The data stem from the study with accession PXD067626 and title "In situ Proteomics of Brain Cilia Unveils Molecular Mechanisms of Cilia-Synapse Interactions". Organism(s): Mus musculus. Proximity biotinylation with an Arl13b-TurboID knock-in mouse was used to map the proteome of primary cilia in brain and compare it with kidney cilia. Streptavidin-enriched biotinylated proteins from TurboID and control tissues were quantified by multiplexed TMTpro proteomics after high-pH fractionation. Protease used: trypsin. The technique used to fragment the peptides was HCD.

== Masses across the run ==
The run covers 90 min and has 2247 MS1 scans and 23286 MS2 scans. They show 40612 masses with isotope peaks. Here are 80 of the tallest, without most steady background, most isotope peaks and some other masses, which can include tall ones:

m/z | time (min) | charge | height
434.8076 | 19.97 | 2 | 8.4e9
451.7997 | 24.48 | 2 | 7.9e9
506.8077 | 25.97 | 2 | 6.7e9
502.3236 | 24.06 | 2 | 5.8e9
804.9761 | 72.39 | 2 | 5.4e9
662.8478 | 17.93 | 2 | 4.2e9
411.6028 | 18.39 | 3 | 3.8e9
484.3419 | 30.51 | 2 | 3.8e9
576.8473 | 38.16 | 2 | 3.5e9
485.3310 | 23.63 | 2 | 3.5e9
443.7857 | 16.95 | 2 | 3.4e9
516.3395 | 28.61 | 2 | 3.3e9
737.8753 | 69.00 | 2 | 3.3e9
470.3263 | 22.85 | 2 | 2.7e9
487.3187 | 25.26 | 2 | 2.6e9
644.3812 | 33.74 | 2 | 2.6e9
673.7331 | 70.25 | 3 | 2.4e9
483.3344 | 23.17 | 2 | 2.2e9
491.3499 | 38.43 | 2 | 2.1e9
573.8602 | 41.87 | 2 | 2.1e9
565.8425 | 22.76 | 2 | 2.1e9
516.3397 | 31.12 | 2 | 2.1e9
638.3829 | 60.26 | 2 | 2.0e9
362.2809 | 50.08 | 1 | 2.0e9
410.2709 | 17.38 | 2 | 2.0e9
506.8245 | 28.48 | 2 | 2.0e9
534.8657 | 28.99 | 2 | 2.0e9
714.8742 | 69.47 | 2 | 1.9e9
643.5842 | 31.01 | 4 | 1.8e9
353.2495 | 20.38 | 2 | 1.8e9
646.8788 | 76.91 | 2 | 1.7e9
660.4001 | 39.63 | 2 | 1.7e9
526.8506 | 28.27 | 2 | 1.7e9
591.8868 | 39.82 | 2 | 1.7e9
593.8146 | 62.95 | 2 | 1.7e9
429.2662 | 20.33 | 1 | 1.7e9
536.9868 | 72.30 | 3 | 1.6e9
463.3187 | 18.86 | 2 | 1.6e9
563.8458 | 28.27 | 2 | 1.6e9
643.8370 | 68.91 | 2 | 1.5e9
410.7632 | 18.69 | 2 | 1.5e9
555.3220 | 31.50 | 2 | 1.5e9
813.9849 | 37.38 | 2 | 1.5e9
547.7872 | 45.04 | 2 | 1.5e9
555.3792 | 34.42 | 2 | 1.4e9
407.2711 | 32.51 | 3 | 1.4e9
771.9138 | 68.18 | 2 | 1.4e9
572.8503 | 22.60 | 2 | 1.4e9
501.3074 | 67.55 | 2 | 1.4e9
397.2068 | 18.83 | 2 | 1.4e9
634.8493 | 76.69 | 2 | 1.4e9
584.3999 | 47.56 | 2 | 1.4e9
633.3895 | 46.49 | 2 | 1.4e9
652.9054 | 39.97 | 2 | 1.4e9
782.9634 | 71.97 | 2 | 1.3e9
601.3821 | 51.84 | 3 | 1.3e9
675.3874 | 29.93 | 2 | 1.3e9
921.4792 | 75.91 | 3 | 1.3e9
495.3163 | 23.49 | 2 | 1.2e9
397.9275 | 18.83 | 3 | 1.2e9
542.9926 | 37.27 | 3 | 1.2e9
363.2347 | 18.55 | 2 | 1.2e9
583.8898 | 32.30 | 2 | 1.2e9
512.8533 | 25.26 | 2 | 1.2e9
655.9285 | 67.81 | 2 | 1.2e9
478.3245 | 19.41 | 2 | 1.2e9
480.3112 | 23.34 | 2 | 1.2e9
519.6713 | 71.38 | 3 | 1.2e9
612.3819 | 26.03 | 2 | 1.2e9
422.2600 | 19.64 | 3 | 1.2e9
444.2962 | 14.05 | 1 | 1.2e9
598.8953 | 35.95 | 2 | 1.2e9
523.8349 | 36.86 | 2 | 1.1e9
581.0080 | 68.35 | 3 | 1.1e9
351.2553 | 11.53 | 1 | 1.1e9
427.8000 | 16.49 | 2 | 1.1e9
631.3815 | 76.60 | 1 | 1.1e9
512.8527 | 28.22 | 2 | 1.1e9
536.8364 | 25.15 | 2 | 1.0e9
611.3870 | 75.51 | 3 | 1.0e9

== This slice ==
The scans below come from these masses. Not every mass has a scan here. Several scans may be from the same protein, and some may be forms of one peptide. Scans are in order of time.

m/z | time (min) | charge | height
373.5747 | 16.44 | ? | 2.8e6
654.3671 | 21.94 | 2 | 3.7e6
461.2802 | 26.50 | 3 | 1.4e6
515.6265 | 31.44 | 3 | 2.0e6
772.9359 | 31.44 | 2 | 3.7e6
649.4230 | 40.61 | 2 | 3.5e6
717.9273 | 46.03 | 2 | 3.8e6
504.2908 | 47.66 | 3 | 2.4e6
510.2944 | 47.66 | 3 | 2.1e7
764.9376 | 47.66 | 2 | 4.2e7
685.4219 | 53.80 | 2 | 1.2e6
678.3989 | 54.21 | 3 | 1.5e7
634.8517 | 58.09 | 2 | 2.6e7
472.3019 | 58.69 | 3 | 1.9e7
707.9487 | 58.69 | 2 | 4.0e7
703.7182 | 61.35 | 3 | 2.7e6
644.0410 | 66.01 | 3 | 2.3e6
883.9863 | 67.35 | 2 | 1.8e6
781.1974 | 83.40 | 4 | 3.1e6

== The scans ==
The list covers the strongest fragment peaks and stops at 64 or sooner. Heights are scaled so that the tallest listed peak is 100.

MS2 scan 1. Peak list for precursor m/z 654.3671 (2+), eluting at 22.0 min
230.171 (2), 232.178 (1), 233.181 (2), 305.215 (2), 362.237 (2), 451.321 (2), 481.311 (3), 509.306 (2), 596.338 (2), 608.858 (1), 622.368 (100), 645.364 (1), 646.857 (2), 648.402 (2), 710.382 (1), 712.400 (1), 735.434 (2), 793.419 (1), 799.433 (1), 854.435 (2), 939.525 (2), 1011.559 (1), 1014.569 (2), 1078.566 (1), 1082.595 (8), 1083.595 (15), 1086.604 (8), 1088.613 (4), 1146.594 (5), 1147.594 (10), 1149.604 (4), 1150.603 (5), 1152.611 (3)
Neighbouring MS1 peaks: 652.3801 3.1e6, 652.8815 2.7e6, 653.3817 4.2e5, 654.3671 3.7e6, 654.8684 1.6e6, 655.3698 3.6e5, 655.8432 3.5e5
Leading candidate: [TMTpro]-GFSGGM[Oxidation]K[TMTpro]
Certainty: 90%
Competing matches: none
Interpreted peaks: 622.368: precursor-CH4SO²⁺, 481.311: a2, 509.306: b2, 451.321: y1, 362.237: b1, 735.434: y5-CH4SO, 596.338: b3, 648.402: y4-CH4SO, 305.215: intact tag, 799.433: y5, 710.382: b5, 645.364: precursor-H2O²⁺, 712.400: y4, 793.419: b6-CH4SO

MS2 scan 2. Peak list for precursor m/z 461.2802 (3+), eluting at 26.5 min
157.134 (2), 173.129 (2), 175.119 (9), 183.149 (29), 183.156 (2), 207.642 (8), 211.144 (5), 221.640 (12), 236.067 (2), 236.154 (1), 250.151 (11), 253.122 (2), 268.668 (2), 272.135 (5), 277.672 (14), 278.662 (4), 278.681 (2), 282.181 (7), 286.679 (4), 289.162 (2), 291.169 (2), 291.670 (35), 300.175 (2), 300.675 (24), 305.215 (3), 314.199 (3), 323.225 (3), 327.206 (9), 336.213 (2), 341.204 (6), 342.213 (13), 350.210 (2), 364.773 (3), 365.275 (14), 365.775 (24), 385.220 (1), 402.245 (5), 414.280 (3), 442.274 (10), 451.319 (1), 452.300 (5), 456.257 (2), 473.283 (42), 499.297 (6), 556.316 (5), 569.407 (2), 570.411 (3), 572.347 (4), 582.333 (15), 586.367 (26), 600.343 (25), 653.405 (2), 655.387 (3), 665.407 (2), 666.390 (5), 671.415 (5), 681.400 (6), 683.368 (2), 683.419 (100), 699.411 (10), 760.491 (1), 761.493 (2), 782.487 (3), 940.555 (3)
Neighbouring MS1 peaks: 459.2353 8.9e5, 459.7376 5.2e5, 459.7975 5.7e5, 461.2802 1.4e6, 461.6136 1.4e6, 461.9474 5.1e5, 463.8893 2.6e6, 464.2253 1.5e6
Leading candidate: [TMTpro]-HGTVPIAINR
Certainty: 99%
Competing matches: none
Interpreted peaks: 683.419: y6, 473.283: y4, 291.670: b3-H2O²⁺, 183.149: internal-PI-CO, 586.367: y5, 600.343: b3, 300.675: b3²⁺, 582.333: b3-H2O, 342.213: y6²⁺, 221.640: b1²⁺, 250.151: b2²⁺, 699.411: b4, 442.274: b1, 175.119: y1, 282.181: internal-PIA, 341.204: b4-H2O²⁺, 499.297: b2, 681.400: b4-H2O, 211.144: internal-PI, 272.135: y2-NH3, 671.415: a4, 402.245: y3, 666.390: y6-NH3, 572.347: a3, 305.215: intact tag, 414.280: a1, 940.555: y9, 782.487: y7, 456.257: y4-NH3, 289.162: y2, 350.210: b4²⁺, 385.220: y3-NH3

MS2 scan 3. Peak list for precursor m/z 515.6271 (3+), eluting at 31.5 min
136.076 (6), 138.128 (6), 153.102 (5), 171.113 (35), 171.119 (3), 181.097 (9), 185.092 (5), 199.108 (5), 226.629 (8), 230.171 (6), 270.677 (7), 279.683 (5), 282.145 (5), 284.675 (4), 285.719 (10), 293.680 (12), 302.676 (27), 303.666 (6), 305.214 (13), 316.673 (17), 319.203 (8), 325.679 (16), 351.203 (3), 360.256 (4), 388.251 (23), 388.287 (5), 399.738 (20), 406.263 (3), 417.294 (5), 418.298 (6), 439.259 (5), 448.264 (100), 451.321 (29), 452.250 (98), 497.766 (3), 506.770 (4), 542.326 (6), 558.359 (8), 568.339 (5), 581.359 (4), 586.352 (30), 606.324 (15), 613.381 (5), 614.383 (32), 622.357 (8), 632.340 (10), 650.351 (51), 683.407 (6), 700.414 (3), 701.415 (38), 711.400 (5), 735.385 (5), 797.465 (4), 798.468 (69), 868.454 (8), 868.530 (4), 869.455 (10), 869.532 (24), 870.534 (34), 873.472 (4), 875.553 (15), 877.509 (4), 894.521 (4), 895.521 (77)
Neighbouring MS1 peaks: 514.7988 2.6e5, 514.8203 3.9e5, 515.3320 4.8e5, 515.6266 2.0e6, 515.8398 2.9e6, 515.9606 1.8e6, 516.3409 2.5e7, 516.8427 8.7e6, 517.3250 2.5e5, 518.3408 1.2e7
Leading candidate: [TMTpro]-M[Oxidation]PTPPSYK[TMTpro]
Certainty: 99%
Competing matches: none
Interpreted peaks: 448.264: y5²⁺, 452.250: b1, 895.521: y5, 798.468: y4, 650.351: b3, 701.415: y3, 171.113: internal-PT-CO, 614.383: y2, 586.352: b3-CH4SO, 451.321: y1, 399.738: y4²⁺, 305.214: intact tag, 632.340: b3-H2O, 181.097: internal-PT-H2O, 622.357: a3, 136.076: immonium Y, 683.407: y3-H2O, 282.145: internal-PPS, 185.092: internal-PS, 199.108: internal-PT, 439.259: y5-H2O²⁺, 877.509: y5-H2O

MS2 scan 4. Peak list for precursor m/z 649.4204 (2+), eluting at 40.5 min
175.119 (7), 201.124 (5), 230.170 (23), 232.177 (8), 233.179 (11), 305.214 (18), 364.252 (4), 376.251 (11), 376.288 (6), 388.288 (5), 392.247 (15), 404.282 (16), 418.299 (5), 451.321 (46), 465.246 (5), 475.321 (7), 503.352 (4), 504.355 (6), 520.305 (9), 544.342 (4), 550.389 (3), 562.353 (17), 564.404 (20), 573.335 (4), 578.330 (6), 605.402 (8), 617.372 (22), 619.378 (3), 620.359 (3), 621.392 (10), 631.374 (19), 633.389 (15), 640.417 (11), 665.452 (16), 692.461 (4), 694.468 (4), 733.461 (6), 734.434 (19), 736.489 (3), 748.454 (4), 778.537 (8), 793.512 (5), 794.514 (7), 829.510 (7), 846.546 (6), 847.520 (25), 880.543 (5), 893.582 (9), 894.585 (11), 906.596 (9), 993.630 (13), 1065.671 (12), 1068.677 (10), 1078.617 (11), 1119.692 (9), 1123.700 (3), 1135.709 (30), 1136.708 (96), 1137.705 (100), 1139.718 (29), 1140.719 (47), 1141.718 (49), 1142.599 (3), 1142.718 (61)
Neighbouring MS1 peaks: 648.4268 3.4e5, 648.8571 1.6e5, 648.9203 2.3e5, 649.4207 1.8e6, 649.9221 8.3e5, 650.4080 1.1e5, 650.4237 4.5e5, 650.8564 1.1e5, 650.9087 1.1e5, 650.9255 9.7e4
Leading candidate: [TMTpro]-SLGATLK[TMTpro]
Certainty: 95%
Competing matches: none
Interpreted peaks: 451.321: y1, 847.520: b6, 564.404: y2, 734.434: b5, 305.214: intact tag, 562.353: b3, 665.452: y3, 633.389: b4, 392.247: b1, 640.417: precursor-H2O²⁺, 906.596: y6, 829.510: b6-H2O, 793.512: y5, 544.342: b3-H2O, 364.252: a1, 736.489: y4

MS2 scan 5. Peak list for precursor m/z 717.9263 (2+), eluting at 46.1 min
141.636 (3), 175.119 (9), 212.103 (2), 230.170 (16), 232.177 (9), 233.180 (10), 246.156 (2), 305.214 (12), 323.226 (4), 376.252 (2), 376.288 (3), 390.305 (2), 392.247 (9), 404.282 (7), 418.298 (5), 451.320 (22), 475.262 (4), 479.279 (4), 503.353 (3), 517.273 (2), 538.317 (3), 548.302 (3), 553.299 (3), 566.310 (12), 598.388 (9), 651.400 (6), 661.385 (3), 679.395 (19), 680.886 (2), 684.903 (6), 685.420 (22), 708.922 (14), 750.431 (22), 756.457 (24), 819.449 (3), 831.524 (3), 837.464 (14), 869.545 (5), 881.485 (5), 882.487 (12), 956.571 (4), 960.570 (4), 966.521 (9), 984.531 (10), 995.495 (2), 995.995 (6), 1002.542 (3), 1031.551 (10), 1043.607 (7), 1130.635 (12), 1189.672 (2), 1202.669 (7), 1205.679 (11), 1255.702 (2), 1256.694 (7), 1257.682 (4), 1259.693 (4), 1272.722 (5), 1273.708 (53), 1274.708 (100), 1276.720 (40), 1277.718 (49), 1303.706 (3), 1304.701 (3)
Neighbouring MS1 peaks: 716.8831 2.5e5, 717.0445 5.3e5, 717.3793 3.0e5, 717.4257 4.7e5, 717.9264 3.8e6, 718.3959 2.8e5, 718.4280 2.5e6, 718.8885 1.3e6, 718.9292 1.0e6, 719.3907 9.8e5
Leading candidate: [TMTpro]-SSSIASFK[TMTpro]
Certainty: 99%
Competing matches: none
Interpreted peaks: 756.457: y4, 685.420: y3, 451.320: y1, 750.431: b5, 679.395: b4, 708.922: precursor-H2O²⁺, 837.464: b6, 566.310: b3, 305.214: intact tag, 984.531: b7, 392.247: b1, 966.521: b7-H2O, 598.388: y2, 1043.607: y7, 651.400: a4, 869.545: y5, 479.279: b2, 956.571: y6, 538.317: a3, 819.449: b6-H2O, 548.302: b3-H2O, 661.385: b4-H2O

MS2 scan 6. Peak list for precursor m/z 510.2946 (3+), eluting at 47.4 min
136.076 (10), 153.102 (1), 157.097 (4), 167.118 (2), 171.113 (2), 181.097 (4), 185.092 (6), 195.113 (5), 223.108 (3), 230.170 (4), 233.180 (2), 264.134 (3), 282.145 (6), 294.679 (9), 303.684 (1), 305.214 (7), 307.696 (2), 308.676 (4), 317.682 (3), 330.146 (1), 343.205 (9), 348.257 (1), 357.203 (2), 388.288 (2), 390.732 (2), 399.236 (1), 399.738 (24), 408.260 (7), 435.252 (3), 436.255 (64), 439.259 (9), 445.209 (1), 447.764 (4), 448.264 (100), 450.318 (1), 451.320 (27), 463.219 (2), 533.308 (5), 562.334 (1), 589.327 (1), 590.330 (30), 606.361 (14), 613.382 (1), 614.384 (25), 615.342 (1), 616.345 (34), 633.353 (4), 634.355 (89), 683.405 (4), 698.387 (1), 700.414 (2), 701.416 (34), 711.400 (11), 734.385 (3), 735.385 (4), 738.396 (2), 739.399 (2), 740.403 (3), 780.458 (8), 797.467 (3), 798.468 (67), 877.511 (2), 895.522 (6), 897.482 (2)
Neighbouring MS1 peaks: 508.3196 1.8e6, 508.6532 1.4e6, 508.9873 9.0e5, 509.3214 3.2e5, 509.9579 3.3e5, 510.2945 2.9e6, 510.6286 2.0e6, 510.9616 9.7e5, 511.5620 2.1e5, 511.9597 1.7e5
Relative to scan 3, this peptide measures about 16.00 Da lighter. Recurring here: that scan's y1, y2, y3, y4, y4²⁺, y5 and y5²⁺. Moved by the same mass: that scan's b1 to 436.255, b3 to 634.355.
Leading candidate: [TMTpro]-MPTPPSYK[TMTpro]
Certainty: 99%
Competing matches: none
Interpreted peaks: 448.264: y5²⁺, 634.355: b3, 798.468: y4, 436.255: b1, 616.345: b3-H2O, 701.416: y3, 451.320: y1, 614.384: y2, 399.738: y4²⁺, 606.361: a3, 136.076: immonium Y, 439.259: y5-H2O²⁺, 780.458: y4-H2O, 408.260: a1, 305.214: intact tag, 895.522: y5, 185.092: internal-PS, 282.145: internal-PPS, 195.113: internal-PP, 533.308: b2, 683.405: y3-H2O, 157.097: internal-PS-CO, 264.134: internal-PPS-H2O, 307.696: y2²⁺, 390.732: y4-H2O²⁺, 167.118: internal-PP-CO, 877.511: y5-H2O, 897.482: b6-H2O, 445.209: internal-PPSY

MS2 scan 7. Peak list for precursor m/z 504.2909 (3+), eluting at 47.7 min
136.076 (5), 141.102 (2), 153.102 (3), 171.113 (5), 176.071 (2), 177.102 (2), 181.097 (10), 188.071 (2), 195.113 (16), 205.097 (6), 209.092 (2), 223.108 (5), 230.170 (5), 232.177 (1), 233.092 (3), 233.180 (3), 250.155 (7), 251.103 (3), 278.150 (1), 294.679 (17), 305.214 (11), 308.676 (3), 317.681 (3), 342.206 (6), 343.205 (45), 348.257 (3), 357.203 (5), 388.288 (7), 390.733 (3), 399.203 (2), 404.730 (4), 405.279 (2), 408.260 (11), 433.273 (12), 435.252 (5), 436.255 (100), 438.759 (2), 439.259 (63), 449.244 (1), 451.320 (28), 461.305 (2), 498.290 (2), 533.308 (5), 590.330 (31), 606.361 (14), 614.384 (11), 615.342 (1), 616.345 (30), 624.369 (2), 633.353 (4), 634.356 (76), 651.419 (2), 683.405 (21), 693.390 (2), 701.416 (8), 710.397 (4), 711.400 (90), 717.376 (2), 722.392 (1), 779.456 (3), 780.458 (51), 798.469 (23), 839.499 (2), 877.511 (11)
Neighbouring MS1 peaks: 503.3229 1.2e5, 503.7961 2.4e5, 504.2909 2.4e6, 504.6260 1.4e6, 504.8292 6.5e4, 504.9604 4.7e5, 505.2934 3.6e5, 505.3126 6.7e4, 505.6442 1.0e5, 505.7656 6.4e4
Leading candidate: unknown

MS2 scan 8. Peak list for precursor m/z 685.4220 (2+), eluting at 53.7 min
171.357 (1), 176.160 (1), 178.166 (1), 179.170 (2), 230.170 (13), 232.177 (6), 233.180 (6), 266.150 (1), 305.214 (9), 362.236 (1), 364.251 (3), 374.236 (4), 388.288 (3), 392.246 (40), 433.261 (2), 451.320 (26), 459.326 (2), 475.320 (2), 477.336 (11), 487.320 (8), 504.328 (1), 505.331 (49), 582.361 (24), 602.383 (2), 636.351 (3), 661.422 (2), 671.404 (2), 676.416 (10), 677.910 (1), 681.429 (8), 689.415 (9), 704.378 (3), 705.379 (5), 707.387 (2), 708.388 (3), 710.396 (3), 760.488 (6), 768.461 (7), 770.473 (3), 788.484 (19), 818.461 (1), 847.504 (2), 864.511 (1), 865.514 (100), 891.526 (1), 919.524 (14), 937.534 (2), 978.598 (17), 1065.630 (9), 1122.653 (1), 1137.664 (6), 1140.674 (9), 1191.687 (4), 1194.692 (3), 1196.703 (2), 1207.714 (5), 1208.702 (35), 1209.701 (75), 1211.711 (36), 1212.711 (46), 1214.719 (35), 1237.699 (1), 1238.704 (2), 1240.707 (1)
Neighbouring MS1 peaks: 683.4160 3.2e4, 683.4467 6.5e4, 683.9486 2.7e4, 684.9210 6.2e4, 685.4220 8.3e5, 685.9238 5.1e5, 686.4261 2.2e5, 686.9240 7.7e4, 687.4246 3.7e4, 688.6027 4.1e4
Leading candidate: [TMTpro]-SLPSVMK[TMTpro]
Certainty: 99%
Competing matches: none
Interpreted peaks: 865.514: y5, 505.331: b2, 392.246: b1, 451.320: y1, 582.361: y2, 788.484: b5, 978.598: y6, 919.524: b6, 477.336: a2, 676.416: precursor-H2O²⁺, 689.415: b4, 305.214: intact tag, 487.320: b2-H2O, 681.429: y3, 768.461: y4, 760.488: a5, 770.473: b5-H2O, 364.251: a1, 847.504: y5-H2O, 433.261: y5²⁺, 602.383: b3, 671.404: b4-H2O, 661.422: a4, 891.526: a6

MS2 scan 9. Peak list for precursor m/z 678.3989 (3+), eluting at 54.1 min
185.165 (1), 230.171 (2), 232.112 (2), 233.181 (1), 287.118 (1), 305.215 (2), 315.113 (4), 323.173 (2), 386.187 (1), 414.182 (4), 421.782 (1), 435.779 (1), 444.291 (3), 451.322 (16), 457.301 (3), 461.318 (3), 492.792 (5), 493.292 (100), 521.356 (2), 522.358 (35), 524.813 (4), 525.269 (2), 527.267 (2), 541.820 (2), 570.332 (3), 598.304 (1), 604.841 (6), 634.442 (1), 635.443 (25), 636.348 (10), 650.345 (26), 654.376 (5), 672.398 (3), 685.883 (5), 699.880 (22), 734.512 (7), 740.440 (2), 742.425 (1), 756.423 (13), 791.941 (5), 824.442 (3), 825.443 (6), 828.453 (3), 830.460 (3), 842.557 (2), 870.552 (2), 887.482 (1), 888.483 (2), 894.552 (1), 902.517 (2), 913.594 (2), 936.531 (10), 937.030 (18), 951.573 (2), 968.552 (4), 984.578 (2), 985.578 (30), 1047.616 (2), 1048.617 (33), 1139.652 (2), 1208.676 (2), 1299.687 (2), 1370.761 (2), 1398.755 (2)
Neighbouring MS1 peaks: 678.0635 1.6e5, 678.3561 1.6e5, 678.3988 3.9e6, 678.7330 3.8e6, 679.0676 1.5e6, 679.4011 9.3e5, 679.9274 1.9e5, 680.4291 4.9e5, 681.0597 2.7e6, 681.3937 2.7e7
Leading candidate: [TMTpro]-RPGAALDPGC[Carbamidomethyl]VIAK[TMTpro]
Certainty: 99%
Competing matches: none
Interpreted peaks: 493.292: b7²⁺, 522.358: y2, 1048.617: y7, 985.578: b7, 650.345: b10²⁺, 635.443: y3, 699.880: b11²⁺, 451.322: y1, 756.423: b12²⁺, 734.512: y4, 791.941: b13²⁺, 315.113: internal-PGC[Carbamidomethyl], 968.552: b7-NH3, 414.182: internal-PGC[Carbamidomethyl]V, 524.813: y7²⁺, 570.332: b9²⁺, 461.318: b1, 672.398: precursor-H2O³⁺, 1299.687: b10, 1398.755: b11, 870.552: b6, 1139.652: b9, 1370.761: a11, 951.573: y6, 527.267: internal-PGC[Carbamidomethyl]VI, 541.820: b8²⁺, 842.557: a6, 525.269: internal-PGAALD, 740.440: b5-NH3, 305.215: intact tag, 435.779: b6²⁺, 598.304: internal-PGC[Carbamidomethyl]VIA

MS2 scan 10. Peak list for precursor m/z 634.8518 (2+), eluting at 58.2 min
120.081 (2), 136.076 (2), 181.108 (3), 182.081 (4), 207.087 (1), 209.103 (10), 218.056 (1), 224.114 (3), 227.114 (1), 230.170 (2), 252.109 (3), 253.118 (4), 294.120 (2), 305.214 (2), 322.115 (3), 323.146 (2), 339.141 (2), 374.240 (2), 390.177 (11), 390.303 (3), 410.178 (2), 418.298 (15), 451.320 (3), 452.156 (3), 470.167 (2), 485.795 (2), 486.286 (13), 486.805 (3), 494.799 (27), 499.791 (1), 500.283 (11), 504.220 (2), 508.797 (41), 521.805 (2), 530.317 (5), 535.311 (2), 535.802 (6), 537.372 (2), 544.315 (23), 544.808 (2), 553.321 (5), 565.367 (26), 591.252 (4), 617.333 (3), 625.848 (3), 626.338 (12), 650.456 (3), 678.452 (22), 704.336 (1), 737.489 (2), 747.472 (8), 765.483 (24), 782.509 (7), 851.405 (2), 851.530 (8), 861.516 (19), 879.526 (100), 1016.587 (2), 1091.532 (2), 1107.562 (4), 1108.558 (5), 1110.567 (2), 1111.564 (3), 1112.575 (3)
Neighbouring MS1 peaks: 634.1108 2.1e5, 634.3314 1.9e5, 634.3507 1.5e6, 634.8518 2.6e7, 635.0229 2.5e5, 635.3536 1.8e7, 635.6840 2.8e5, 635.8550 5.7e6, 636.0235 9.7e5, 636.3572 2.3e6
Leading candidate: [TMTpro]-LFISNHAY
Certainty: 99%
Competing matches: none
Interpreted peaks: 879.526: b5, 508.797: b6²⁺, 565.367: b2, 765.483: b4, 544.315: b7²⁺, 678.452: b3, 861.516: b5-H2O, 418.298: b1, 626.338: precursor-NH3²⁺, 390.177: y3, 500.283: b6-NH3²⁺, 209.103: internal-HA, 851.530: a5, 747.472: b4-H2O, 535.802: b7-NH3²⁺, 253.118: y2, 591.252: y5, 182.081: y1, 224.114: internal-NH-CO, 650.456: a3, 252.109: internal-NH, 625.848: precursor-H2O²⁺, 390.303: a1, 181.108: internal-HA-CO, 1016.587: b6, 410.178: internal-SNHA, 323.146: internal-NHA, 305.214: intact tag, 339.141: internal-SNH, 851.405: y7, 537.372: a2, 120.081: immonium F, 535.311: b7-H2O²⁺, 504.220: y4, 136.076: immonium Y, 737.489: a4, 499.791: b6-H2O²⁺, 704.336: y6

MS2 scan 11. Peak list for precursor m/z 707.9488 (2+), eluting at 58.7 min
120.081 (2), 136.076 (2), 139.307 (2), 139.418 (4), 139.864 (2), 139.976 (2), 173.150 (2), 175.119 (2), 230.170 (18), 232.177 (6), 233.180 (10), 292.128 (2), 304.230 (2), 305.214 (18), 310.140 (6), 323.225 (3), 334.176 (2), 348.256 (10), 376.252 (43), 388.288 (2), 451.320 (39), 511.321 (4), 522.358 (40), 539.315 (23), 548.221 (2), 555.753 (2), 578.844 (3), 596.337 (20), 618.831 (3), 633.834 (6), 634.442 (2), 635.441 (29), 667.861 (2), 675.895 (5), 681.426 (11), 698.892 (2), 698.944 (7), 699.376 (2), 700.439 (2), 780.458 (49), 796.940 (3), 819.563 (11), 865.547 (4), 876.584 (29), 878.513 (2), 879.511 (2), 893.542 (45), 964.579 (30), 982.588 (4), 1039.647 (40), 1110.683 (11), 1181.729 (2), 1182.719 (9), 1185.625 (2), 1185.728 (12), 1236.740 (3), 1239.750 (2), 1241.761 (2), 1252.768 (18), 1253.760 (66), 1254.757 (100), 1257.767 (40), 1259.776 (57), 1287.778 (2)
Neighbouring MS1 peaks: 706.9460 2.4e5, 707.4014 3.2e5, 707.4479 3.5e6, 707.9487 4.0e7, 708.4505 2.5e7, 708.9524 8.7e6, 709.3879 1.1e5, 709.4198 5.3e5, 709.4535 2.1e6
Leading candidate: [TMTpro]-AYGLALAK[TMTpro]
Certainty: 98%
Competing matches: none
Interpreted peaks: 780.458: b5, 893.542: b6, 376.252: b1, 1039.647: y7, 522.358: y2, 451.320: y1, 964.579: b7, 876.584: y6, 635.441: y3, 539.315: b2, 596.337: b3, 305.214: intact tag, 819.563: y5, 348.256: a1, 698.944: precursor-H2O²⁺, 511.321: a2, 865.547: a6, 334.176: internal-YGL, 136.076: immonium Y

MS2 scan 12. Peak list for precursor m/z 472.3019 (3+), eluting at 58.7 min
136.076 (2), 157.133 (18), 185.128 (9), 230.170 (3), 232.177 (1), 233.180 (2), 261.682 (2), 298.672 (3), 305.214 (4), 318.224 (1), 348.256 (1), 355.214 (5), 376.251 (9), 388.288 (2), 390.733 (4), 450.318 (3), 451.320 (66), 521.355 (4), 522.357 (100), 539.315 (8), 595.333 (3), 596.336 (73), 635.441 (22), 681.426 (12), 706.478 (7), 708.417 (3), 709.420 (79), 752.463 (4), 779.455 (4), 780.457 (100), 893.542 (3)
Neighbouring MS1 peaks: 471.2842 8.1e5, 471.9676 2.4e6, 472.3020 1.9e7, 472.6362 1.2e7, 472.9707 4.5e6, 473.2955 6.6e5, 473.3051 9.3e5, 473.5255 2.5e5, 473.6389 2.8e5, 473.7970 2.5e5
The same neutral mass as scan 11, at another charge and at about the same time. The peaks in common include scan 11's b1, b2, b3, b5, b6, y1, y2 and y3.
Leading candidate: [TMTpro]-AYGLALAK[TMTpro]
Certainty: 99%
Competing matches: none
Interpreted peaks: 780.457: b5, 522.357: y2, 709.420: b4, 596.336: b3, 451.320: y1, 635.441: y3, 157.133: internal-LA-CO, 681.426: a4, 185.128: internal-LA, 376.251: b1, 539.315: b2, 706.478: y4, 752.463: a5, 305.214: intact tag, 893.542: b6, 261.682: y2²⁺, 136.076: immonium Y, 318.224: y3²⁺, 348.256: a1

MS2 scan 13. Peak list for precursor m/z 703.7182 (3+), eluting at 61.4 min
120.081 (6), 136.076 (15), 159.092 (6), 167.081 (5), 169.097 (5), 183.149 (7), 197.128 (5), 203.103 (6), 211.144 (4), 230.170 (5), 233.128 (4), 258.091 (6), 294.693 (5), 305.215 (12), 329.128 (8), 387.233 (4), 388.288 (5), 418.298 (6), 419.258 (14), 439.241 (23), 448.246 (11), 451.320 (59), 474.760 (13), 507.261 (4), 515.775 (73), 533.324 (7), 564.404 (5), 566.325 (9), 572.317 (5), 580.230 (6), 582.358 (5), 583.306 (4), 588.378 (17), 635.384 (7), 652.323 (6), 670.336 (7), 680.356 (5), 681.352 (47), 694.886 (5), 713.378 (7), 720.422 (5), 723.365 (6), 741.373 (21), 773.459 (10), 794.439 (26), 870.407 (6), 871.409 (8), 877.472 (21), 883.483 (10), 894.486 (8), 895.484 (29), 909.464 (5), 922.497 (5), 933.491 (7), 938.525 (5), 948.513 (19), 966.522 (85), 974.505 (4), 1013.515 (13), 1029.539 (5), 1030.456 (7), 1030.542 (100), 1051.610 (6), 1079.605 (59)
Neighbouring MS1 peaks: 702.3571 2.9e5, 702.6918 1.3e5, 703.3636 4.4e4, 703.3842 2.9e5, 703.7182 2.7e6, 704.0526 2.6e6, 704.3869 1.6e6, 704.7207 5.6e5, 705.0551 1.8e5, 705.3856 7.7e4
Leading candidate: [TMTpro]-NFDLTAIPC[Carbamidomethyl]ANHK[TMTpro]
Certainty: 99%
Competing matches: none
Interpreted peaks: 1030.542: y6, 966.522: b6, 515.775: y6²⁺, 1079.605: b7, 451.320: y1, 681.352: b3, 895.484: b5, 794.439: b4, 877.472: b5-H2O, 948.513: b6-H2O, 588.378: y2, 419.258: b1, 1013.515: y6-NH3, 305.215: intact tag, 773.459: y4, 566.325: b2, 329.128: internal-PC[Carbamidomethyl]A, 933.491: y5, 183.149: internal-IP-CO, 258.091: internal-PC[Carbamidomethyl], 120.081: immonium F, 580.230: internal-PC[Carbamidomethyl]ANH, 1051.610: a7, 938.525: a6, 294.693: y2²⁺, 572.317: y7²⁺, 507.261: y6-NH3²⁺, 211.144: internal-IP, 387.233: y4²⁺

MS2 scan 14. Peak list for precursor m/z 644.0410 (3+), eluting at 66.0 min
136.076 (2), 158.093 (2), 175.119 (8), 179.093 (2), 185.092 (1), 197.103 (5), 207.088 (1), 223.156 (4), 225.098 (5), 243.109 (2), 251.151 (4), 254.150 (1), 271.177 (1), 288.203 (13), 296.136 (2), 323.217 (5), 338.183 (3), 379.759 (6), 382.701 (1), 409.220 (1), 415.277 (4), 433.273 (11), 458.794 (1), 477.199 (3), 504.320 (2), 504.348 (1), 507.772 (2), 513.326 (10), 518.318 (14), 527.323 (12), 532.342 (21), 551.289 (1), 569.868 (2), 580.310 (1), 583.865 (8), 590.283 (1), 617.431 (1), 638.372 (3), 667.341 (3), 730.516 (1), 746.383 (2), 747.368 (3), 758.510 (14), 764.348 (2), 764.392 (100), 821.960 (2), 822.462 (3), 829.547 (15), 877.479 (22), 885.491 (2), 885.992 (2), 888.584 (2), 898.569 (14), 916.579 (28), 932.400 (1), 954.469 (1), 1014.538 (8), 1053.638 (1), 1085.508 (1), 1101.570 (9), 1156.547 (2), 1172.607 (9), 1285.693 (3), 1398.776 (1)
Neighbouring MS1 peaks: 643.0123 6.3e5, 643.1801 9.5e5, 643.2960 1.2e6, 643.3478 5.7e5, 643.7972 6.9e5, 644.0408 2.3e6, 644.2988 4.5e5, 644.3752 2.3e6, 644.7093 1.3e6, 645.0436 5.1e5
Leading candidate: [TMTpro]-QVLIASHLPSYELR
Certainty: 99%
Competing matches: none
Interpreted peaks: 764.392: y6, 916.579: b6, 877.479: y7, 532.342: b2, 829.547: b5, 758.510: b4, 898.569: b6-H2O, 518.318: b7-H2O²⁺, 288.203: y2, 527.323: b7²⁺, 433.273: b1, 1172.607: y10, 1101.570: y9, 583.865: b8²⁺, 175.119: y1, 1014.538: y8, 197.103: internal-SH-CO, 225.098: internal-SH, 251.151: internal-HL, 223.156: internal-HL-CO, 338.183: internal-SHL, 1285.693: y11, 477.199: internal-PSYE, 667.341: y5, 747.368: y6-NH3, 822.462: b12²⁺ M+1, 638.372: precursor-NH3³⁺, 136.076: immonium Y, 746.383: y6-H2O, 296.136: internal-ASH, 158.093: y1-NH3, 821.960: b12²⁺, 507.772: y8²⁺, 888.584: a6, 617.431: a3, 382.701: y6²⁺, 590.283: internal-PSYEL, 1398.776: y12, 409.220: internal-IASH, 271.177: y2-NH3, 207.088: internal-SH-H2O, 504.348: a2, 730.516: a4, 580.310: y4, 1053.638: b7, 551.289: y9²⁺, 185.092: internal-PS

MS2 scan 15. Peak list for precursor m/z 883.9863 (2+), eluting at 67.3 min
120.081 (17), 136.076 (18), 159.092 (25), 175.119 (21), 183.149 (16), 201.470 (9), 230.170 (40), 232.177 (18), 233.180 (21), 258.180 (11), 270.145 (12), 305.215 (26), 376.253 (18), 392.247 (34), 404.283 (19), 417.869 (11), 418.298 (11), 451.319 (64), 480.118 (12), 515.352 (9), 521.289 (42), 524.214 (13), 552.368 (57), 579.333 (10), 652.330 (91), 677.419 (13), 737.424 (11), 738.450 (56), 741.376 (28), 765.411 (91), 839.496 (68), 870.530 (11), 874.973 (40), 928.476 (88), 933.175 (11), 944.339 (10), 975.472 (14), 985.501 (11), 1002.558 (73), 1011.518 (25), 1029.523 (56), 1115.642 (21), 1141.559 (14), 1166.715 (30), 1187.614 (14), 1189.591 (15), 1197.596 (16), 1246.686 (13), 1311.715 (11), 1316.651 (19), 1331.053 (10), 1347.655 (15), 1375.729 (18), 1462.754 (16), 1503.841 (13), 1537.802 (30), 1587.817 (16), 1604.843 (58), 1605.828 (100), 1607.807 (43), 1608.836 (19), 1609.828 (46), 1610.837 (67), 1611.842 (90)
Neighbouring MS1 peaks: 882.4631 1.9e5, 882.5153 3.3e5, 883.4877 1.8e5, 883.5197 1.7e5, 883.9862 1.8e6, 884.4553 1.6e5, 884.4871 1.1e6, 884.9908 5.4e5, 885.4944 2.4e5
Leading candidate: [TMTpro]-SEMIYTWTK[TMTpro]
Certainty: 99%
Competing matches: none
Interpreted peaks: 765.411: b4, 652.330: b3, 928.476: b5, 1002.558: y5, 839.496: y4, 451.319: y1, 552.368: y2, 1029.523: b6, 738.450: y3, 521.289: b2, 874.973: precursor-H2O²⁺, 392.247: b1, 305.215: intact tag, 159.092: immonium W, 1011.518: b6-H2O, 1115.642: y6, 1316.651: b8, 136.076: immonium Y, 1375.729: y8, 1197.596: b7-H2O, 1246.686: y7, 737.424: a4

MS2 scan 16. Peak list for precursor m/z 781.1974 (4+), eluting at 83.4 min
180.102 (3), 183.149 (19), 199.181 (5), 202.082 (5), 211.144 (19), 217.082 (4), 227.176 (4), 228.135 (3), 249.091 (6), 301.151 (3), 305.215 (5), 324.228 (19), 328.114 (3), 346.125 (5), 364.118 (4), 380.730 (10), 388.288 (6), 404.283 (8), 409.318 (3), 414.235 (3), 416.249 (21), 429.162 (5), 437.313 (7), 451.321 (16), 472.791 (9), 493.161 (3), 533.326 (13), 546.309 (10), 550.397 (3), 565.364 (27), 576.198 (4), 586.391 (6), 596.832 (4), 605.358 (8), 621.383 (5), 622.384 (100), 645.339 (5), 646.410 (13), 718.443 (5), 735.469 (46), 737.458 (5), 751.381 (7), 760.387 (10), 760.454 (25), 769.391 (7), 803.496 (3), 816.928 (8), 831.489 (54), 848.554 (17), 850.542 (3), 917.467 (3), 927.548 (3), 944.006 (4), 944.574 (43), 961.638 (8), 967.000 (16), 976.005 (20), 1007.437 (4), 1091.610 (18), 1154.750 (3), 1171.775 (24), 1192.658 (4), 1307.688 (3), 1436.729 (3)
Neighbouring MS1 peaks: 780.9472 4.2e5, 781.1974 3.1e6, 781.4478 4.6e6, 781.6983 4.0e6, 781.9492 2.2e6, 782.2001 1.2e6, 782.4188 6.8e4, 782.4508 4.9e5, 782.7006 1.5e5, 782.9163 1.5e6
Leading candidate: [TMTpro]-VELNALM[Oxidation]TDETISNVPILILGNK[TMTpro]
Certainty: 99%
Competing matches: none
Interpreted peaks: 622.384: y3, 831.489: b5, 735.469: y4, 944.574: b6, 565.364: y2, 760.454: b4, 1171.775: y8, 183.149: internal-PI-CO, 211.144: internal-PI, 324.228: internal-PIL, 1091.610: b7, 848.554: y5, 451.321: y1, 646.410: b3, 533.326: b2, 605.358: y3-NH3, 404.283: b1, 961.638: y6, 437.313: internal-PILI, 249.091: internal-M[Oxidation]T, 586.391: y8²⁺, 718.443: y4-NH3, 202.082: internal-SN, 199.181: internal-IL-CO, 305.215: intact tag, 346.125: internal-TDE, 1192.658: b8, 364.118: internal-M[Oxidation]TD, 227.176: internal-IL, 217.082: internal-TD, 1307.688: b9, 1436.729: b10, 493.161: internal-M[Oxidation]TDE, 301.151: internal-SNV, 550.397: internal-PILIL, 228.135: internal-LN, 328.114: internal-TDE-H2O, 803.496: a5, 927.548: b6-NH3, 1154.750: y8-NH3, 414.235: internal-ISNV

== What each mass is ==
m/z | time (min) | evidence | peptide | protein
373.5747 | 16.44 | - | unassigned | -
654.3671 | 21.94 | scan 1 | [TMTpro]-GFSGGM[Oxidation]K[TMTpro] | Acaca (or a close relative)
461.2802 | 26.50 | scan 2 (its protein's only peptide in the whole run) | [TMTpro]-HGTVPIAINR | Nrxn2 (rests on one peptide)
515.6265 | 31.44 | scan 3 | [TMTpro]-M[Oxidation]PTPPSYK[TMTpro] | Tkt
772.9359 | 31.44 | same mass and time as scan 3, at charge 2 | [TMTpro]-M[Oxidation]PTPPSYK[TMTpro] | Tkt
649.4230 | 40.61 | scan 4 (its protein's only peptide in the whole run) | [TMTpro]-SLGATLK[TMTpro] | Kndc1 (or a close relative) (rests on one peptide)
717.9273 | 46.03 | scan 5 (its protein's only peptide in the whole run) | [TMTpro]-SSSIASFK[TMTpro] | Lcp1 (rests on one peptide)
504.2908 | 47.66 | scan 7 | unassigned | -
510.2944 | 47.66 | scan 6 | [TMTpro]-MPTPPSYK[TMTpro] | Tkt
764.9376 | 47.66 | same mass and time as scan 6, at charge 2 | [TMTpro]-MPTPPSYK[TMTpro] | Tkt
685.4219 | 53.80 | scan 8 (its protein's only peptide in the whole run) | [TMTpro]-SLPSVMK[TMTpro] | Mpv17l2 (rests on one peptide)
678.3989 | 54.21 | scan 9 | [TMTpro]-RPGAALDPGC[Carbamidomethyl]VIAK[TMTpro] | Acaca
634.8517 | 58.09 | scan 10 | [TMTpro]-LFISNHAY | Aldoa
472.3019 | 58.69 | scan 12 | [TMTpro]-AYGLALAK[TMTpro] | Tkt (or a close relative)
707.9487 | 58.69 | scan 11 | [TMTpro]-AYGLALAK[TMTpro] | Tkt (or a close relative)
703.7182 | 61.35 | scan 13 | [TMTpro]-NFDLTAIPC[Carbamidomethyl]ANHK[TMTpro] | Acaca
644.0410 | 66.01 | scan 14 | [TMTpro]-QVLIASHLPSYELR | Acaca (or a close relative)
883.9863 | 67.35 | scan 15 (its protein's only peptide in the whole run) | [TMTpro]-SEMIYTWTK[TMTpro] | Gabra4 (rests on one peptide)
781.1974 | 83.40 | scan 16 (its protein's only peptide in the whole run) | [TMTpro]-VELNALM[Oxidation]TDETISNVPILILGNK[TMTpro] | Sar1a (rests on one peptide)

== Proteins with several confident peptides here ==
- Scans 1, 9, 13 and 14: 4 peptides of Acetyl-CoA carboxylase 1 (Acaca, Q5SWU9). These scans cover residues 803-816, 1082-1095, 1387-1399 and 2047-2053 of its 2345 residues. 2 of the peptides could also come from a close relative.
- Scans 3, 6, 11 and 12: 2 peptides of Transketolase (Tkt, P40142). These scans cover residues 303-310 and 320-327 of its 623 residues. 1 of the peptides could also come from a close relative.